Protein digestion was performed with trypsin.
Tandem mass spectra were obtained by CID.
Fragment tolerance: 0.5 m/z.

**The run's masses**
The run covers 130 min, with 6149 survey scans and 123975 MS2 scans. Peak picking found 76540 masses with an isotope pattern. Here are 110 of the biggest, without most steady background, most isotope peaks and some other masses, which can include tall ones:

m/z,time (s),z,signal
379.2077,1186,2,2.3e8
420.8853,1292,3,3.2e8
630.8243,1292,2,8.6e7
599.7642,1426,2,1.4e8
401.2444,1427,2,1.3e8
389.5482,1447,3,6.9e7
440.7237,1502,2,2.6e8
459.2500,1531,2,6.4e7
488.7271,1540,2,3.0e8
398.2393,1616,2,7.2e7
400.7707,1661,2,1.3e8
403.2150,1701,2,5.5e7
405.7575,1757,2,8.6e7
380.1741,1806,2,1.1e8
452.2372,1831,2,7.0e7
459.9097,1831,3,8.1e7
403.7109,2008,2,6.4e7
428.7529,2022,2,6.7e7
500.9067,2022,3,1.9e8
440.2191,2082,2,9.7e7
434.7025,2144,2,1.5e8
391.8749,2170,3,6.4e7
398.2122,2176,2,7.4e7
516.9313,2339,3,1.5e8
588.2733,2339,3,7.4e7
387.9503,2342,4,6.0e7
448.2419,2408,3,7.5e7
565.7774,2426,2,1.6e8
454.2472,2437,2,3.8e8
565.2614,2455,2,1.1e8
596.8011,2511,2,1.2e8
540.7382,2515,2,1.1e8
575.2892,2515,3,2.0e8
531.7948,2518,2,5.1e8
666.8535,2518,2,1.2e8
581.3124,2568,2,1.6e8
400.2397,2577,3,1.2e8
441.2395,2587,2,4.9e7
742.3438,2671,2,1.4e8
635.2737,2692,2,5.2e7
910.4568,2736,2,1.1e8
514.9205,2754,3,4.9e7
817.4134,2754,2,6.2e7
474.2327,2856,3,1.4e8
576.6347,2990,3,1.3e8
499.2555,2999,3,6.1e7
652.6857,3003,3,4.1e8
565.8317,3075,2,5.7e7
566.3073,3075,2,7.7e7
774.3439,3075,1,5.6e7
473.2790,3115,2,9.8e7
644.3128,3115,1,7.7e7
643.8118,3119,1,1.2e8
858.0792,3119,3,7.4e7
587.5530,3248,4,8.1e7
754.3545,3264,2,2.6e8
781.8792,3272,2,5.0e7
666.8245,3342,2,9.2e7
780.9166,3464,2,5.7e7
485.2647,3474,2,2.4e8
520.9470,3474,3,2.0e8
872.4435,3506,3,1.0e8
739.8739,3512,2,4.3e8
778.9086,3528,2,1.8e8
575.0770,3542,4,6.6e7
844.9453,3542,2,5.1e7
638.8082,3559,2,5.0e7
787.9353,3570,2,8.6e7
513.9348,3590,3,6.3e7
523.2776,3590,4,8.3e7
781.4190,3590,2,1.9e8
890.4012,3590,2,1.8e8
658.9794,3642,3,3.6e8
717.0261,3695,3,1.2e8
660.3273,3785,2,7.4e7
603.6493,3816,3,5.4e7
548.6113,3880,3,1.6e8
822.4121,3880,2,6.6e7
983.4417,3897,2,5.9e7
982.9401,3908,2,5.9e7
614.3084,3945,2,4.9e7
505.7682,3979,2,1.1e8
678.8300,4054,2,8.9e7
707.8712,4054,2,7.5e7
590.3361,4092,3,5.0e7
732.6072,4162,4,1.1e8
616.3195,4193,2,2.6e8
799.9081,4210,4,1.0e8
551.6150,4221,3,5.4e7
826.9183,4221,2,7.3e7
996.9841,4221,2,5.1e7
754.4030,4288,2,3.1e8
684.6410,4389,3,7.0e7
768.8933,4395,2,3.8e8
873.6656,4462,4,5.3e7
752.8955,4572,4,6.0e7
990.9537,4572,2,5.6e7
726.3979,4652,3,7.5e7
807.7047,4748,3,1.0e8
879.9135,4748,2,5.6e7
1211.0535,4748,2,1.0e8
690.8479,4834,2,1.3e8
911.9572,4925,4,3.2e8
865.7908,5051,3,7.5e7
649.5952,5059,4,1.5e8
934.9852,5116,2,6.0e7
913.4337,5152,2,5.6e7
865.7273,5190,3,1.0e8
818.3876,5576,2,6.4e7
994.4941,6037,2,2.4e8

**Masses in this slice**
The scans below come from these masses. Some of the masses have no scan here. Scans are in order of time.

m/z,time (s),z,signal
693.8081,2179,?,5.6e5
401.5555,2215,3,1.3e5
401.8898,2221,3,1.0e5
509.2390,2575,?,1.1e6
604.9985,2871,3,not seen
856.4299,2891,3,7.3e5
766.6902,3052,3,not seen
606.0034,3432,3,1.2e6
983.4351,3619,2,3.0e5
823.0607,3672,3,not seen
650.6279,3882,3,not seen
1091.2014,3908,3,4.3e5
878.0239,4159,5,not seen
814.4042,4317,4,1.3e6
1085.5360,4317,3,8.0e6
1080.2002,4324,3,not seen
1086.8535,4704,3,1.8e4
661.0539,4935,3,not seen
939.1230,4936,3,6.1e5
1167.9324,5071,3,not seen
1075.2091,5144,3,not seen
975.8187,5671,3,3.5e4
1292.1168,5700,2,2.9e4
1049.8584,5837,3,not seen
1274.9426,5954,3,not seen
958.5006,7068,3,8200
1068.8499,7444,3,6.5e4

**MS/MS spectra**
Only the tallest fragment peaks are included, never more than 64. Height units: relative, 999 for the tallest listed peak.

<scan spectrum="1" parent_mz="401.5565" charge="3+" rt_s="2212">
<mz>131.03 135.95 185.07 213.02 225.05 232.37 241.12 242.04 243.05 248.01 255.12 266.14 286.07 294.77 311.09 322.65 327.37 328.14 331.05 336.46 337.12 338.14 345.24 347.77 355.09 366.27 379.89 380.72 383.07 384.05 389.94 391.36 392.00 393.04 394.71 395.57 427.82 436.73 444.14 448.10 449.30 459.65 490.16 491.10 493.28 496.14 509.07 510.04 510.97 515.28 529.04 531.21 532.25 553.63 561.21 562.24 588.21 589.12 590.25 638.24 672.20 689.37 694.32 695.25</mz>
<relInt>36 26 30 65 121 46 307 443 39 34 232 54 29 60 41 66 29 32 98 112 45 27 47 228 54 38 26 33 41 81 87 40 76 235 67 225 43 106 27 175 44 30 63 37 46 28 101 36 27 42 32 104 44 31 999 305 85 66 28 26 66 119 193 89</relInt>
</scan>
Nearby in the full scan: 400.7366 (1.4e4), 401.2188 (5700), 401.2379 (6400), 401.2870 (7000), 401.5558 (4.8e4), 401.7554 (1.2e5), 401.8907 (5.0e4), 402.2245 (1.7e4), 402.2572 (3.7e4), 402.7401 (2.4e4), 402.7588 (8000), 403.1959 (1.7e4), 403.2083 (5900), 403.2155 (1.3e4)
First choice: SHQGVYSLLAK
How sure: 0.99
Peaks accounted for: 135.95: immonium Y, 225.05: b2, 255.12: b5^2, 266.14: y5^2, 331.05: y3, 336.46: b6^2, 347.77: y6^2, 393.04: b4-17, 395.57: precursor-18^3, 436.73: b8^2, 444.14: y4, 509.07: b5, 510.04: b5 isotope, 531.21: y5, 532.25: y5 isotope, 672.20: b6, 694.32: y6, 695.25: y6 isotope

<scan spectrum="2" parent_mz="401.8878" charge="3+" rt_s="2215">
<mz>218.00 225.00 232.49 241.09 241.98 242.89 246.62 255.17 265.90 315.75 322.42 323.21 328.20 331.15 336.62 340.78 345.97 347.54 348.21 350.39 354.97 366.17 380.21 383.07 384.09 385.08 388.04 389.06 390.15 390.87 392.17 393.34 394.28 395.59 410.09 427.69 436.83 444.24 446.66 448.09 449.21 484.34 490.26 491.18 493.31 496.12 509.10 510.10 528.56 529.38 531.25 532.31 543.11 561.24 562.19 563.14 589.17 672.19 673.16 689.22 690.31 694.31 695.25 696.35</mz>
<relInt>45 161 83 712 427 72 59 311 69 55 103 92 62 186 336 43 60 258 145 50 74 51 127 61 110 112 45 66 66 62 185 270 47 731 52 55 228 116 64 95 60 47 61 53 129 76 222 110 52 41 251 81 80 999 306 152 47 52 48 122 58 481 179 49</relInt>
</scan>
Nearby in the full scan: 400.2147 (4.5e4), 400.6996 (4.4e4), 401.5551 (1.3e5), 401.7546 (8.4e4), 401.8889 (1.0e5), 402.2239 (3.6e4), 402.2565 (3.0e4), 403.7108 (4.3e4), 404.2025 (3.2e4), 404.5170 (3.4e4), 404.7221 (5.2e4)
First choice: SHQGVYSLLAK selected as M+1
How sure: 0.85
Peaks accounted for: 218.00: y2, 225.00: b2, 255.17: b5^2, 331.15: y3, 336.62: b6^2, 347.54: y6^2, 380.21: b7^2, 392.17: b4-18, 395.59: precursor-18^3, 410.09: b4, 436.83: b8^2, 444.24: y4, 493.31: b9^2, 509.10: b5, 531.25: y5, 532.31: y5 isotope, 672.19: b6, 694.31: y6, 695.25: y6 isotope

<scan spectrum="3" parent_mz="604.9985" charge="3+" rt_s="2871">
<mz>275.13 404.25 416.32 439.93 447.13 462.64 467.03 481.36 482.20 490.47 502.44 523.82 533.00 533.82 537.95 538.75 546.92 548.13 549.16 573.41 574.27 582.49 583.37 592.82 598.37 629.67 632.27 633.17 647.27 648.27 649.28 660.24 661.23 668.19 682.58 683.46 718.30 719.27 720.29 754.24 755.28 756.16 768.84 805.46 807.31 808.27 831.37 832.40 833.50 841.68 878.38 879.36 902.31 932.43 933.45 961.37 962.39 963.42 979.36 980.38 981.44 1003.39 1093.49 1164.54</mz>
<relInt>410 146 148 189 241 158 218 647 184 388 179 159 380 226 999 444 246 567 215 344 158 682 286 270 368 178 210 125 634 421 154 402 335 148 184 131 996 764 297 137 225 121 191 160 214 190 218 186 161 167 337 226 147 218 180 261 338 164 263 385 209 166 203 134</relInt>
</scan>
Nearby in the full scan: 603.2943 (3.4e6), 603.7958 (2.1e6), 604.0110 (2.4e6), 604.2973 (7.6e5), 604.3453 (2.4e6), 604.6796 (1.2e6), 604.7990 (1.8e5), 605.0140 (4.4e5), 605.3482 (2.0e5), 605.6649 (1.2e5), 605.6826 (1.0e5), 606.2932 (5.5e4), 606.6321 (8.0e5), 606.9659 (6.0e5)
First choice: unidentified

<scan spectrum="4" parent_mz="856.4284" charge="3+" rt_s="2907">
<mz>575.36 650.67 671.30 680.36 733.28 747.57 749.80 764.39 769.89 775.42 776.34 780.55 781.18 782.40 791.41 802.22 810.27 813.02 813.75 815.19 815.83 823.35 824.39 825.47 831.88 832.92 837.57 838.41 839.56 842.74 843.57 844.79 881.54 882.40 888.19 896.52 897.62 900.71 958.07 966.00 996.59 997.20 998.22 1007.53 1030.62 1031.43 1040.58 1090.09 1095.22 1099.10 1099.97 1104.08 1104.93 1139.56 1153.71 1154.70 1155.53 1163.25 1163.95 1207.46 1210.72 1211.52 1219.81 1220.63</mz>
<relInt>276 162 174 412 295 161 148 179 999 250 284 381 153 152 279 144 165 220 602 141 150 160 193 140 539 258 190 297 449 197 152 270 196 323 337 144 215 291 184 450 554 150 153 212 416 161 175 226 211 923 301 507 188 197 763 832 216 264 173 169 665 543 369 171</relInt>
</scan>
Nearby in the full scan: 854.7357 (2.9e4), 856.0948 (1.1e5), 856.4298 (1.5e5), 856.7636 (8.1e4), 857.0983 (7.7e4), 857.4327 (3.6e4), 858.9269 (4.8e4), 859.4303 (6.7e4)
First choice: KIQHELEEAEERADIAESQVNK selected as M+1
How sure: 0.90
Peaks accounted for: 575.36: y5, 680.36: y12^2, 775.42: y7, 780.55: y14^2, 813.75: y21^3, 896.52: b15^2, 966.00: y17^2, 996.59: b17^2, 1007.53: b8, 1030.62: y18^2, 1099.10: y19^2, 1104.08: b19^2, 1153.71: b20^2, 1163.25: y20^2, 1207.46: b10, 1210.72: b21^2, 1219.81: y21^2

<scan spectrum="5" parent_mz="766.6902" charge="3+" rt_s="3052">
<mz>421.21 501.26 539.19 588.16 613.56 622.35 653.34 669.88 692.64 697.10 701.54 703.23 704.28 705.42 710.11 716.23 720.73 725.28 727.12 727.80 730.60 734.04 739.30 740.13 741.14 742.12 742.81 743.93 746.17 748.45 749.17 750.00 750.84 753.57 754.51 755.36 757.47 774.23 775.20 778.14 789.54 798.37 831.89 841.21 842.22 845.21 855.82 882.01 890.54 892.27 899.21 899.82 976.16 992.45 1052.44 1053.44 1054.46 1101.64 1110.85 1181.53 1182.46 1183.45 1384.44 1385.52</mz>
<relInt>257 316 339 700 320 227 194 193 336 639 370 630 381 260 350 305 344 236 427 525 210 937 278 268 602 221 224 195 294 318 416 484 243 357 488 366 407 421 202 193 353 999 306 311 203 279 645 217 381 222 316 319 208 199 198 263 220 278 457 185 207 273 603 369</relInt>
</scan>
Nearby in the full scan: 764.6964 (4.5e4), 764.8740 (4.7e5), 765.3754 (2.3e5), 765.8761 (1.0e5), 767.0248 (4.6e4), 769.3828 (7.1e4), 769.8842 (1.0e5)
First choice: SEQSN[Deamidated]GSVLHEAAAAAADSPAGTR
How sure: 0.60
Alternative assignments: SEQ[Deamidated]SNGSVLHEAAAAAADSPAGTR - 0.10
Fragments explained for the leading candidate: 501.26: y5, 588.16: y6, 703.23: y7, 727.80: b15^2, 774.23: y8, 775.20: y8 isotope, 798.37: b17^2, 845.21: y9, 855.82: b18^2, 899.82: b19^2, 1053.44: b23-18^2

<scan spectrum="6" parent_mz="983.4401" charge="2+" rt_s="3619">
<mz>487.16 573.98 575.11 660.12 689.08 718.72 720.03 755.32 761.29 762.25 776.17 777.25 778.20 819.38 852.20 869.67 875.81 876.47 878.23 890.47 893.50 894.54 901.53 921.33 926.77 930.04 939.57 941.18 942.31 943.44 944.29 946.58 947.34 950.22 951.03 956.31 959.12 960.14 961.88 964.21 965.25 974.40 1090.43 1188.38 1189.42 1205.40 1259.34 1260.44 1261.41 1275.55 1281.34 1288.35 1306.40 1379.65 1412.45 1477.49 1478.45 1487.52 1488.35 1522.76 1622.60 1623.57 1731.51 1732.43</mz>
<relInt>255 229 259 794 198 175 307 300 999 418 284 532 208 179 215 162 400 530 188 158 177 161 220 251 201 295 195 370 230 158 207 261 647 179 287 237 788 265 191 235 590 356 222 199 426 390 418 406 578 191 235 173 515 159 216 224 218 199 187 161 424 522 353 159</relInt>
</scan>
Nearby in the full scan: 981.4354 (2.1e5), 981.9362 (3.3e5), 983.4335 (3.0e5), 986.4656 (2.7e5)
First choice: SM[Oxidation]SYYETVLDTPEMQR
How sure: 0.90
Peaks accounted for: 660.12: y5, 761.29: y6, 762.25: y6 isotope, 777.25: b6, 778.20: b6 isotope, 876.47: y7, 878.23: b7, 974.40: precursor-18^2, 1090.43: b9, 1189.42: y10, 1205.40: b10, 1288.35: b11-18, 1306.40: b11, 1731.51: y14, 1732.43: y14 isotope

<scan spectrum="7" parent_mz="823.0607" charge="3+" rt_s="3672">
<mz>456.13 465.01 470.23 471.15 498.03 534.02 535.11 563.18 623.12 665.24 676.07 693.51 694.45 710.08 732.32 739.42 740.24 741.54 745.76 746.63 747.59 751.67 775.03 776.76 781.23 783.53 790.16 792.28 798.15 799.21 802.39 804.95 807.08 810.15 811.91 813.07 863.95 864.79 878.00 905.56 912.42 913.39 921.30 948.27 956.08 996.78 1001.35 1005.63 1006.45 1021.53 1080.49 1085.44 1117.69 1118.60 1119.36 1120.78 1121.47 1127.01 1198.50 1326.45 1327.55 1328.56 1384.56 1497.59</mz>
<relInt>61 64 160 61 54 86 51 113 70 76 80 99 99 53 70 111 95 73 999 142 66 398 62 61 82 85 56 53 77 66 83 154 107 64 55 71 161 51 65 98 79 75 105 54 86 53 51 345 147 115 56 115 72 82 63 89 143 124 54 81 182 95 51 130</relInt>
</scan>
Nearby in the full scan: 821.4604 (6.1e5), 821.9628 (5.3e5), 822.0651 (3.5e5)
First choice: RSAGGSAGPGGATGGGIGGGDEPGSPAQGK
How sure: 0.70
Peaks accounted for: 781.23: b10-17, 807.08: y19^2, 863.95: y21^2 or b22^2, 1198.50: b16, 1326.45: y15

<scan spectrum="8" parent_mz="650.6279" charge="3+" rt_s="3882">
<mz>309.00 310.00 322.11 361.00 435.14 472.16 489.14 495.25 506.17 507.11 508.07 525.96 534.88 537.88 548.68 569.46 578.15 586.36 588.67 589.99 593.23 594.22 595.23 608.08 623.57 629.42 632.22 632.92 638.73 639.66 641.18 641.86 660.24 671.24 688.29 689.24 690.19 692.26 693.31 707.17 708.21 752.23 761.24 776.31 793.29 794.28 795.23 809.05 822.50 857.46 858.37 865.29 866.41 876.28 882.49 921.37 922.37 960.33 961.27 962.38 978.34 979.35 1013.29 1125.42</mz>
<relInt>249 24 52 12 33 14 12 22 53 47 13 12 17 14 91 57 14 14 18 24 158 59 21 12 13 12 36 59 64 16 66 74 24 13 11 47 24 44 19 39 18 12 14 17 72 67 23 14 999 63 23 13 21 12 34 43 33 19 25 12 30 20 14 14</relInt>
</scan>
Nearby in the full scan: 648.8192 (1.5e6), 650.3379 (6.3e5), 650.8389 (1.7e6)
First choice: SMSYYETVLDTPEMQR
How sure: 0.90
Peaks accounted for: 495.25: y8^2, 632.22: b5, 660.24: y5, 822.50: y13^2, 866.41: y14^2, 961.27: b8, 962.38: b8 isotope

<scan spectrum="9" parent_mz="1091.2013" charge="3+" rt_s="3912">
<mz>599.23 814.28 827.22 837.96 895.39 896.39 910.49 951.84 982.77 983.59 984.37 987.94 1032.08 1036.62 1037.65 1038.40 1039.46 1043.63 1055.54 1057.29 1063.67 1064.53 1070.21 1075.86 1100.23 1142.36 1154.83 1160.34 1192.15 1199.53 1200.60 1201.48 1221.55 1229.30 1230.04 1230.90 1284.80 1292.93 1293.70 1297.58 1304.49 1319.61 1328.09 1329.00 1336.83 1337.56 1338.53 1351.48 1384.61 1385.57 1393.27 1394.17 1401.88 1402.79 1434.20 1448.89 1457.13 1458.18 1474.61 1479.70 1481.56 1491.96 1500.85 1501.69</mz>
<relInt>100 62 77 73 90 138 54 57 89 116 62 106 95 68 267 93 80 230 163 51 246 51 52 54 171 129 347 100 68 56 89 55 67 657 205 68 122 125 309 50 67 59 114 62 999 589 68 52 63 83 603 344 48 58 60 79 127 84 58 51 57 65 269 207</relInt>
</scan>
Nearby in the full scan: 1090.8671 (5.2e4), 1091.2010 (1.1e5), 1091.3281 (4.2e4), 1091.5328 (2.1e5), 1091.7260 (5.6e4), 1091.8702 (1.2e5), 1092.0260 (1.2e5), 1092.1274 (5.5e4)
First choice: AAQSQLSQGDLVVAIDGVNTDTM[Oxidation]THLEAQNK selected as M+1
How sure: 0.90
Peaks accounted for: 599.23: b6, 814.28: b8, 837.96: y15^2, 895.39: y16^2, 987.94: y18^2, 1043.63: y29^3, 1200.60: y22^2, 1229.30: y23^2, 1297.58: b13, 1336.83: y25^2, 1393.27: y26^2, 1457.13: y27^2, 1500.85: y28^2

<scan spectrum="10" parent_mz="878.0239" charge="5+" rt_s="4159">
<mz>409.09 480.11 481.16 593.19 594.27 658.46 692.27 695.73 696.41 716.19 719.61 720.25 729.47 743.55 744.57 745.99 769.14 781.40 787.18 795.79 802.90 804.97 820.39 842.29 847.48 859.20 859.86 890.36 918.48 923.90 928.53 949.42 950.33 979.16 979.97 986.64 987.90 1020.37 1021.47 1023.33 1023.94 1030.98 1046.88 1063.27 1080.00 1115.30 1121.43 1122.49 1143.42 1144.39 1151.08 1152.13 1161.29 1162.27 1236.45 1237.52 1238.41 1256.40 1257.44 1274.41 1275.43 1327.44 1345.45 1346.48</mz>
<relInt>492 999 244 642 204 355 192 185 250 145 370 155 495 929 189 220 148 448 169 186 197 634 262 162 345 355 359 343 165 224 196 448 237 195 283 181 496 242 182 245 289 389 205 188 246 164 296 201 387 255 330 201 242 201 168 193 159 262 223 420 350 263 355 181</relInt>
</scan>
First choice: HEAFESDLAAHQDRVEHIAALAQELNELDYHEAASVNSR
How sure: 0.90
Peaks accounted for: 409.09: b7^2, 743.55: b20^3, 745.99: y13^2, 781.40: b21^3, 802.90: y14^2, 847.48: b23^3, 918.48: b16^2, 923.90: y16^2, 1080.00: y19^2, 1151.08: y21^2

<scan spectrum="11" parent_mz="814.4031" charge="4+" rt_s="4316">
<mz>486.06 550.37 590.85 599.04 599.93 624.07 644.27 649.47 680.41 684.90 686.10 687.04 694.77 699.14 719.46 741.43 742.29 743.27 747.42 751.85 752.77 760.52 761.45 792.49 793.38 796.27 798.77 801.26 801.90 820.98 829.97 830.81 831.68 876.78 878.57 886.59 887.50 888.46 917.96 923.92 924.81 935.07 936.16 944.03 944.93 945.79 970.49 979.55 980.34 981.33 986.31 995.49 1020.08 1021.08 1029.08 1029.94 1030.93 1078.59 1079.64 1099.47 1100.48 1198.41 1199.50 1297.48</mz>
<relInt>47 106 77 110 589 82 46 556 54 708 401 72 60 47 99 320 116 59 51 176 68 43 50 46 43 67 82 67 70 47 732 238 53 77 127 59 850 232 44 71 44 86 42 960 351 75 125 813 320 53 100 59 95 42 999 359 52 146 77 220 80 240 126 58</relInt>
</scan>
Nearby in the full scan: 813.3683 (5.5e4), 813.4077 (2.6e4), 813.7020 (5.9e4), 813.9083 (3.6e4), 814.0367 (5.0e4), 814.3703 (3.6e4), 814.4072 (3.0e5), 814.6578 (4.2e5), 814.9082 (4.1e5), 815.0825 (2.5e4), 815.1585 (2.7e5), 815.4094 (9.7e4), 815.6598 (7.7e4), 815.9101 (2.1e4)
First choice: AAQSQLSQGDLVVAIDGVNTDTMTHLEAQNK
How sure: 0.99
Peaks accounted for: 486.06: b5, 550.37: b11^2, 599.04: b6, 644.27: y11^2, 694.77: y12^2, 719.46: y20^3, 741.43: b15^2, 751.85: y13^2, 796.27: b8-18, 798.77: b16^2, 801.26: y14^2, 829.97: y15^2, 876.78: b18^2, 878.57: y16-18^2 or y16-17^2, 887.50: y16^2, 944.03: y17^2, 970.49: y18-18^2, 979.55: y18^2, 986.31: b10, 1020.08: y19-18^2, 1029.08: y19^2, 1078.59: y20^2, 1099.47: b11, 1100.48: b11 isotope, 1198.41: b12, 1199.50: b12 isotope, 1297.48: b13

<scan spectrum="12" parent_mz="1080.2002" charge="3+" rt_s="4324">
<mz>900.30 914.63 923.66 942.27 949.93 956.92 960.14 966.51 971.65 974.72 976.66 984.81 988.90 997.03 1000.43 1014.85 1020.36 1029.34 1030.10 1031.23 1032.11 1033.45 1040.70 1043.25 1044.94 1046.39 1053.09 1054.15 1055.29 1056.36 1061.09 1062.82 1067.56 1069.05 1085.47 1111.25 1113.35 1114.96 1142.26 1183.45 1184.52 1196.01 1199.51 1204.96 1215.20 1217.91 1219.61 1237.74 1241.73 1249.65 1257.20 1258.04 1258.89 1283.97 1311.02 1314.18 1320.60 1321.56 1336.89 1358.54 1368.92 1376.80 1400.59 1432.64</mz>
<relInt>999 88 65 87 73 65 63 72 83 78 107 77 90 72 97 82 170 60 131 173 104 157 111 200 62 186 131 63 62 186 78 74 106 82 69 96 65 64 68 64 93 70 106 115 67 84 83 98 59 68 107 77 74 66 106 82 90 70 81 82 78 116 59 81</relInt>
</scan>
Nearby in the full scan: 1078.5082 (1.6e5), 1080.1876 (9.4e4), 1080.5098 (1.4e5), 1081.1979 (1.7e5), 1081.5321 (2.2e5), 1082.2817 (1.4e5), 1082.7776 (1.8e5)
First choice: GEGTGPPLPLPPAQ[Deamidated]PGAEGGGDRGAGDRPSPKDK selected as M+2
How sure: 0.15
Alternative assignments: GEGTGPPLPLPPAQPGAEGGGDRGAGDRPSPKDK selected as M+3 - 0.15; ARPGAAAVC[Carbamidomethyl]TLGGTREIPLC[Carbamidomethyl]AGC[Carbamidomethyl]DQHILDR selected as M+3 - 0.05
Fragments explained for the leading candidate: 1184.52: b13

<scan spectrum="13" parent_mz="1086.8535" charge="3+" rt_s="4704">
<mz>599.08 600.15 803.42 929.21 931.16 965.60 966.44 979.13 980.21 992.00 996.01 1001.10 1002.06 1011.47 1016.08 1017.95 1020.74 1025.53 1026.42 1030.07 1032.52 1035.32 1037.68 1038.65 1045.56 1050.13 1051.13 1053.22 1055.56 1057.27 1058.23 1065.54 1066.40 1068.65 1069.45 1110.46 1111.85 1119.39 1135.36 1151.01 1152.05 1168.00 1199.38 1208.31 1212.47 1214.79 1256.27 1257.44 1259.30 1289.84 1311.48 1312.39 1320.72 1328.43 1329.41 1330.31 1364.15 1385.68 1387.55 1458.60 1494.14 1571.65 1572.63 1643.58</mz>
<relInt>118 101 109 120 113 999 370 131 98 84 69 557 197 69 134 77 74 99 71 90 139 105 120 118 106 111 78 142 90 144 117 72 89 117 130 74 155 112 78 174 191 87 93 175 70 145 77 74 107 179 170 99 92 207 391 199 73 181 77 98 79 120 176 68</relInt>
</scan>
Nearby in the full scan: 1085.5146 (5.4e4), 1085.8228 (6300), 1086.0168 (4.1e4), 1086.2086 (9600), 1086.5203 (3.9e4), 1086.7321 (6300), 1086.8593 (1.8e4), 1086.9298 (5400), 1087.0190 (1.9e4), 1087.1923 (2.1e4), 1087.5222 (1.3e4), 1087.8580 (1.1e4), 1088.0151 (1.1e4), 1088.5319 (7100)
First choice: AMDDTFYLSNVAPQVPHLNQNAWNNLER selected as M+1
How sure: 0.55
Alternative assignments: AMDDTFYLSN[Deamidated]VAPQVPHLNQNAWNNLER - 0.05; AMDDTFYLSNVAPQVPHLN[Deamidated]QNAWNNLER - 0.05; AMDDTFYLSNVAPQVPHLNQ[Deamidated]NAWNNLER - 0.05
Fragments explained for the leading candidate: 803.42: y13^2, 965.60: y16^2, 1001.10: y17^2, 1151.01: y20^2, 1311.48: b12-17, 1312.39: b12-17 isotope, 1328.43: b12, 1364.15: b24^2

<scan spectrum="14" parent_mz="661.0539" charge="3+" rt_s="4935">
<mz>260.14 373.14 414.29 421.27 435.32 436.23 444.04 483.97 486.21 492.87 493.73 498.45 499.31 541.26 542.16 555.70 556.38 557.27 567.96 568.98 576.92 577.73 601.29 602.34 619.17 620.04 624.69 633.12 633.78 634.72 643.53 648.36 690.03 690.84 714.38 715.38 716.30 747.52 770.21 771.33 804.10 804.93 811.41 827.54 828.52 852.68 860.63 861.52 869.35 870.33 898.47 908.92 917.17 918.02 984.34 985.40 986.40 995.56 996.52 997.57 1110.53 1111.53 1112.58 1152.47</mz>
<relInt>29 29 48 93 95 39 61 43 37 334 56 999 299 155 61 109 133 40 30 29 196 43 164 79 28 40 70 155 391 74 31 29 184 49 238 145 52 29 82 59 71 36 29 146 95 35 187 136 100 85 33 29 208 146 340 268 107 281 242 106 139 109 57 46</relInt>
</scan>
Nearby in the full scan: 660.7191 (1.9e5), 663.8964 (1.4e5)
First choice: KTALLGTSVLVAILKFC[Carbamidomethyl]F
How sure: 0.99
Peaks accounted for: 414.29: b4, 492.87: b10^2, 555.70: y9^2, 601.29: y4, 602.34: y4 isotope, 714.38: y5, 715.38: y5 isotope, 827.54: y6, 898.47: y7, 984.34: b10, 985.40: b10 isotope, 1110.53: y9, 1111.53: y9 isotope

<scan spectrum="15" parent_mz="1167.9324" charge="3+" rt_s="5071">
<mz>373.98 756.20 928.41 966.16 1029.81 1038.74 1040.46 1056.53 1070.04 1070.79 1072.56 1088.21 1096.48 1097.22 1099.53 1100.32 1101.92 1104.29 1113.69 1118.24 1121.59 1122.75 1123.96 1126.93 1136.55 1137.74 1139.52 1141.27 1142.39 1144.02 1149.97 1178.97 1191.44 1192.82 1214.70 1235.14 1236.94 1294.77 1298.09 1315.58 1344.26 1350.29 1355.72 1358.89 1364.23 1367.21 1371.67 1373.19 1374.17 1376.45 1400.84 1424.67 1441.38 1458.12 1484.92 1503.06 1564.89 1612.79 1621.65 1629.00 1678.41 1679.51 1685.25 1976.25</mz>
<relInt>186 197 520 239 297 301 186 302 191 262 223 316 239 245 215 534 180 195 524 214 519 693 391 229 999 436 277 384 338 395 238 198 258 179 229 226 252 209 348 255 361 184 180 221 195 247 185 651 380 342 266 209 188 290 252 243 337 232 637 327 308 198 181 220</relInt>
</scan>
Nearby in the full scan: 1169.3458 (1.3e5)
First choice: C[Carbamidomethyl]SALLSVKEPATIMEEAVSIDVTQGDPATLQVK selected as M+1
How sure: 0.40
Peaks accounted for: 928.41: y9, 1056.53: y10, 1122.75: y21^2, 1139.52: b11-17 or y11-18, 1315.58: b25^2, 1364.23: b26-18^2, 1371.67: y13, 1373.19: b26^2, 1484.92: y14, 1612.79: b15-18

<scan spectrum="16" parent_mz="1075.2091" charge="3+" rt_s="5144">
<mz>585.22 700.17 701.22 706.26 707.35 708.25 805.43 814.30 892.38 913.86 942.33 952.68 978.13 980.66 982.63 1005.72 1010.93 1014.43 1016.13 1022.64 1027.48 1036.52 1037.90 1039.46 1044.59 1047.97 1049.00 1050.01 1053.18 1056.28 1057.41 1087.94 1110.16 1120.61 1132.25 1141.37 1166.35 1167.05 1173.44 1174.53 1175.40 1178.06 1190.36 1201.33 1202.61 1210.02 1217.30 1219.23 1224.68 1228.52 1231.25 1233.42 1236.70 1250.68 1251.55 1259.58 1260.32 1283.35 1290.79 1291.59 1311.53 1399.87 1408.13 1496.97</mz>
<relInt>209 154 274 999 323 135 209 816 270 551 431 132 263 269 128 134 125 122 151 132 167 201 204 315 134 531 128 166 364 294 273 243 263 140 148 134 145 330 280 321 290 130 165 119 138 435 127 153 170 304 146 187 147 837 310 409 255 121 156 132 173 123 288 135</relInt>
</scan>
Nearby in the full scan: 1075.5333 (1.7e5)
First choice: unknown

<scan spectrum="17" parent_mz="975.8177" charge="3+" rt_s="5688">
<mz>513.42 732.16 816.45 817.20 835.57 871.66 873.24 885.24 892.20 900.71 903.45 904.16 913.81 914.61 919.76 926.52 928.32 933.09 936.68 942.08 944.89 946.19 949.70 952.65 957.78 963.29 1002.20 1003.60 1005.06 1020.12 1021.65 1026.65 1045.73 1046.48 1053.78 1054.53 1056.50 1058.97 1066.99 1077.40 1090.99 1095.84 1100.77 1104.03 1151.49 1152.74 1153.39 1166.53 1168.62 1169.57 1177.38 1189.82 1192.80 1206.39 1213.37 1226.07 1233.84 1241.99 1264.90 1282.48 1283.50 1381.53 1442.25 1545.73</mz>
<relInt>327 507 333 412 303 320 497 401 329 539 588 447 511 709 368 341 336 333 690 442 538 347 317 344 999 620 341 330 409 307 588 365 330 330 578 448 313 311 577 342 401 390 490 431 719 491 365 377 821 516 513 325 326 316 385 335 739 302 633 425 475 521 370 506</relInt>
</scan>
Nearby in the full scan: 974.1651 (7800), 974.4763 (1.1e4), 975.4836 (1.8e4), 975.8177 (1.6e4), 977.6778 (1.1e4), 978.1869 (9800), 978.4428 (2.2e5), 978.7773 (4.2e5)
First choice: unidentified

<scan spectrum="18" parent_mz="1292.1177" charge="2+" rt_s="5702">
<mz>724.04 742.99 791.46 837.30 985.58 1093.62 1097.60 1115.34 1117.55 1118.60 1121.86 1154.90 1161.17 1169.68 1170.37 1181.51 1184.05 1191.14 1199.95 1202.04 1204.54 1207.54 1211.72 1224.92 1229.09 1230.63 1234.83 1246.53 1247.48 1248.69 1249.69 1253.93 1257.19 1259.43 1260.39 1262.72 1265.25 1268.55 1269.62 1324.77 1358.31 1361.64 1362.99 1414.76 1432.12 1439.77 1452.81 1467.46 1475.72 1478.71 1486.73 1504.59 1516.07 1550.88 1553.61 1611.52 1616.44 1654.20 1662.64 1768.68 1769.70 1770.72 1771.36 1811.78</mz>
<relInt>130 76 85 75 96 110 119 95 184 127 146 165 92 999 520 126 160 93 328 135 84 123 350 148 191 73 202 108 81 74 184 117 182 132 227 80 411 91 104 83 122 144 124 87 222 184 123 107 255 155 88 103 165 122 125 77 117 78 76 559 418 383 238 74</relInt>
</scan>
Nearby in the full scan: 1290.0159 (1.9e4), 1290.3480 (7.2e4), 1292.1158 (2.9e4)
First choice: unknown

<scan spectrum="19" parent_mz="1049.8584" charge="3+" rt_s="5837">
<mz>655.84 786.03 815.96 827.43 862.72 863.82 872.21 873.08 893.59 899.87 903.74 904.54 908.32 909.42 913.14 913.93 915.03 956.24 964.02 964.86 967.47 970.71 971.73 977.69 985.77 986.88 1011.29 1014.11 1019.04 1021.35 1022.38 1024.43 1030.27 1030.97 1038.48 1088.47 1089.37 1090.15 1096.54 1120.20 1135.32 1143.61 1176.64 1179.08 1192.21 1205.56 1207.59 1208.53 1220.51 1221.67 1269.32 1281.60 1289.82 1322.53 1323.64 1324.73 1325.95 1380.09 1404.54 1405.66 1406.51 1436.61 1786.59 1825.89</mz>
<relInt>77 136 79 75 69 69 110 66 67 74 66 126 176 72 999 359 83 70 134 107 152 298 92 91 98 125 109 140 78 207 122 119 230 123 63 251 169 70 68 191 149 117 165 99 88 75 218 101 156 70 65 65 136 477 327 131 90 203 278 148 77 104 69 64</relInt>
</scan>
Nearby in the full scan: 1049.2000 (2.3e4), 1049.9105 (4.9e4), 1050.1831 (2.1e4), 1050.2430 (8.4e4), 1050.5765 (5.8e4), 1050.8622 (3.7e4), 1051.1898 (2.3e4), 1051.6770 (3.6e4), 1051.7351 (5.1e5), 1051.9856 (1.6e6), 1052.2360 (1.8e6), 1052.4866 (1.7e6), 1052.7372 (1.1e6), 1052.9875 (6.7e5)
First choice: DRSSMENLWGLQPRPSASLLQPTASYSR
How sure: 0.25
Alternative assignments: AKESGMALPQGHLTFRDVAIEFSQAEWK selected as M+1 - 0.15
Fragments explained for the leading candidate: 977.69: y18-18^2, 986.88: y18^2, 1120.20: b20^2, 1176.64: b10, 1289.82: b11

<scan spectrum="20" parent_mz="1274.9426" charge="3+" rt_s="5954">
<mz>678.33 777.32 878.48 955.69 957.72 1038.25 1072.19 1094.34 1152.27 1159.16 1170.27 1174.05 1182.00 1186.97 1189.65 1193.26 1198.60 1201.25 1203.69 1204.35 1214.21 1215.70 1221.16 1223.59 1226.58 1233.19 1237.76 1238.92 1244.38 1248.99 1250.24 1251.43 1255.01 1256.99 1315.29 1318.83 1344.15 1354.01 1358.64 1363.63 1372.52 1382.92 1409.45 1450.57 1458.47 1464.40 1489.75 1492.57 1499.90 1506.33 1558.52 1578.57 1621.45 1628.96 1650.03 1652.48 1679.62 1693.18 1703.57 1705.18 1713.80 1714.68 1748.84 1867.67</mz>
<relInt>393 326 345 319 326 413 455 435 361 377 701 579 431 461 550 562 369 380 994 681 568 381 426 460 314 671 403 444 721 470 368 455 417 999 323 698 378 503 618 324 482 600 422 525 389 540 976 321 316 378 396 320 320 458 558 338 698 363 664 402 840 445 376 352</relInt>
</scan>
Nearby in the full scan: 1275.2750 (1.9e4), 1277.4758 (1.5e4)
First choice: NPWPNVDAHSGVLLQYYGMTEMNYYTVLFGVSR selected as M+1
How sure: 0.80
Peaks accounted for: 678.33: y6, 777.32: y7, 878.48: y8, 1186.97: b21^2, 1204.35: y10, 1578.57: y13, 1679.62: y14, 1867.67: y16

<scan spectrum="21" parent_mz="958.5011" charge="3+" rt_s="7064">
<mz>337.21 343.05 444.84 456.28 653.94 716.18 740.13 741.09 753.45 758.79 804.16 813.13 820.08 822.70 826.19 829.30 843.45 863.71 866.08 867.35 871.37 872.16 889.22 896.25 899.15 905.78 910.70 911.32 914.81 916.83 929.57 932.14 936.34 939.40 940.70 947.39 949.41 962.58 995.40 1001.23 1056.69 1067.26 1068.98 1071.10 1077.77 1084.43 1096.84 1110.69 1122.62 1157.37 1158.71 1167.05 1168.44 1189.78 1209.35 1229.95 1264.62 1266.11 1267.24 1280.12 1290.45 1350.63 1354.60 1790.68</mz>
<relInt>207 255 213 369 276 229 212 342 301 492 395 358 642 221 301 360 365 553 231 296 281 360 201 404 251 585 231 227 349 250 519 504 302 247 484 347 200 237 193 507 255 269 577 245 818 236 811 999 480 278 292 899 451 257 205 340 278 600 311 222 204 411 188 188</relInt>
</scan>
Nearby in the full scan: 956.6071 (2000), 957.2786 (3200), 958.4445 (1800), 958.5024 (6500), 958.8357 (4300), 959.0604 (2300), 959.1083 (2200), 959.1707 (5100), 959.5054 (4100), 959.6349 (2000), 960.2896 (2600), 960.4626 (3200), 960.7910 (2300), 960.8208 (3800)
First choice: GEQILLSDNAASLAVQAFLQMCNLPVK
How sure: 0.70
Peaks accounted for: 337.21: y6^2, 343.05: y3, 456.28: y4, 741.09: b7, 804.16: y7, 905.78: b18-18^2, 914.81: b18^2, 916.83: y17^2, 932.14: y8, 962.58: b19-18^2, 1067.26: y20^2, 1084.43: a11, 1110.69: y21^2, 1167.05: y22^2, 1209.35: b23^2, 1266.11: b24^2, 1280.12: y24^2

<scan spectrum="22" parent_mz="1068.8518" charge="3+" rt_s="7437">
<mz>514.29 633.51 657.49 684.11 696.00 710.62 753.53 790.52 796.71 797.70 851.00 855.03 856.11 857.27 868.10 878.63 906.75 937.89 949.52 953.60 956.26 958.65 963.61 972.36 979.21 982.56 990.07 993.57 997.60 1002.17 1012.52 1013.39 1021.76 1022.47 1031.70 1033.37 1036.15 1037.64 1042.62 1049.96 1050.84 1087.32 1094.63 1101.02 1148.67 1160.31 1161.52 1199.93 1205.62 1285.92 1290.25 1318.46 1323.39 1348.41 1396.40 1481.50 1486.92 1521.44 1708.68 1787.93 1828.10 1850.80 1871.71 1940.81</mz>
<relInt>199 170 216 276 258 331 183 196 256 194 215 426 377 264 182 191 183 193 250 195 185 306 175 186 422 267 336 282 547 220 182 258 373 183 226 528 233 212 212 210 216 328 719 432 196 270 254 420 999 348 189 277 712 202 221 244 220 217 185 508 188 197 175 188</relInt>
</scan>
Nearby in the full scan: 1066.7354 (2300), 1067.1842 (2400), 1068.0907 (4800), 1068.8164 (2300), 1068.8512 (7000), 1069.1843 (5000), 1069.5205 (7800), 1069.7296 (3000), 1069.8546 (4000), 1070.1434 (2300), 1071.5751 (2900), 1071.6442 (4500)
First choice: DNTDNPDLSILWIDPDDFPLLVAYWEK
How sure: 0.90
Peaks accounted for: 633.51: y10^2, 796.71: y13^2, 972.36: b9, 1021.76: y8, 1205.62: b21^2, 1323.39: y22^2

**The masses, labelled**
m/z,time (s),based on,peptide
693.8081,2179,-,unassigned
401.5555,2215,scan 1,SHQGVYSLLAK
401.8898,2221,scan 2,SHQGVYSLLAK selected as M+1
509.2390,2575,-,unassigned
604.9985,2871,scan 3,unassigned
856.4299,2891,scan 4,KIQHELEEAEERADIAESQVNK selected as M+1
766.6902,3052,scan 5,SEQSN[Deamidated]GSVLHEAAAAAADSPAGTR (uncertain)
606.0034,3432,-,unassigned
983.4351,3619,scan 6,SM[Oxidation]SYYETVLDTPEMQR
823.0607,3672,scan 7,RSAGGSAGPGGATGGGIGGGDEPGSPAQGK (uncertain)
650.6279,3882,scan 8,SMSYYETVLDTPEMQR
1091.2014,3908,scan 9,AAQSQLSQGDLVVAIDGVNTDTM[Oxidation]THLEAQNK selected as M+1
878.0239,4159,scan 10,HEAFESDLAAHQDRVEHIAALAQELNELDYHEAASVNSR
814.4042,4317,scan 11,AAQSQLSQGDLVVAIDGVNTDTMTHLEAQNK
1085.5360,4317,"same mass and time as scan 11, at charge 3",AAQSQLSQGDLVVAIDGVNTDTMTHLEAQNK
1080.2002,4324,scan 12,GEGTGPPLPLPPAQ[Deamidated]PGAEGGGDRGAGDRPSPKDK selected as M+2 (only a guess)
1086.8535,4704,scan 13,AMDDTFYLSNVAPQVPHLNQNAWNNLER selected as M+1 (uncertain)
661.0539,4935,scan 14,KTALLGTSVLVAILKFC[Carbamidomethyl]F
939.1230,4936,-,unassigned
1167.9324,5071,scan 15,C[Carbamidomethyl]SALLSVKEPATIMEEAVSIDVTQGDPATLQVK selected as M+1 (only a guess)
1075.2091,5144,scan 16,unassigned
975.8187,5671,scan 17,unassigned
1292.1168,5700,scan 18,unassigned
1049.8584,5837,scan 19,DRSSMENLWGLQPRPSASLLQPTASYSR (only a guess)
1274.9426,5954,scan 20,NPWPNVDAHSGVLLQYYGMTEMNYYTVLFGVSR selected as M+1 (uncertain)
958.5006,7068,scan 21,GEQILLSDNAASLAVQAFLQMCNLPVK (uncertain)
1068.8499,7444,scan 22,DNTDNPDLSILWIDPDDFPLLVAYWEK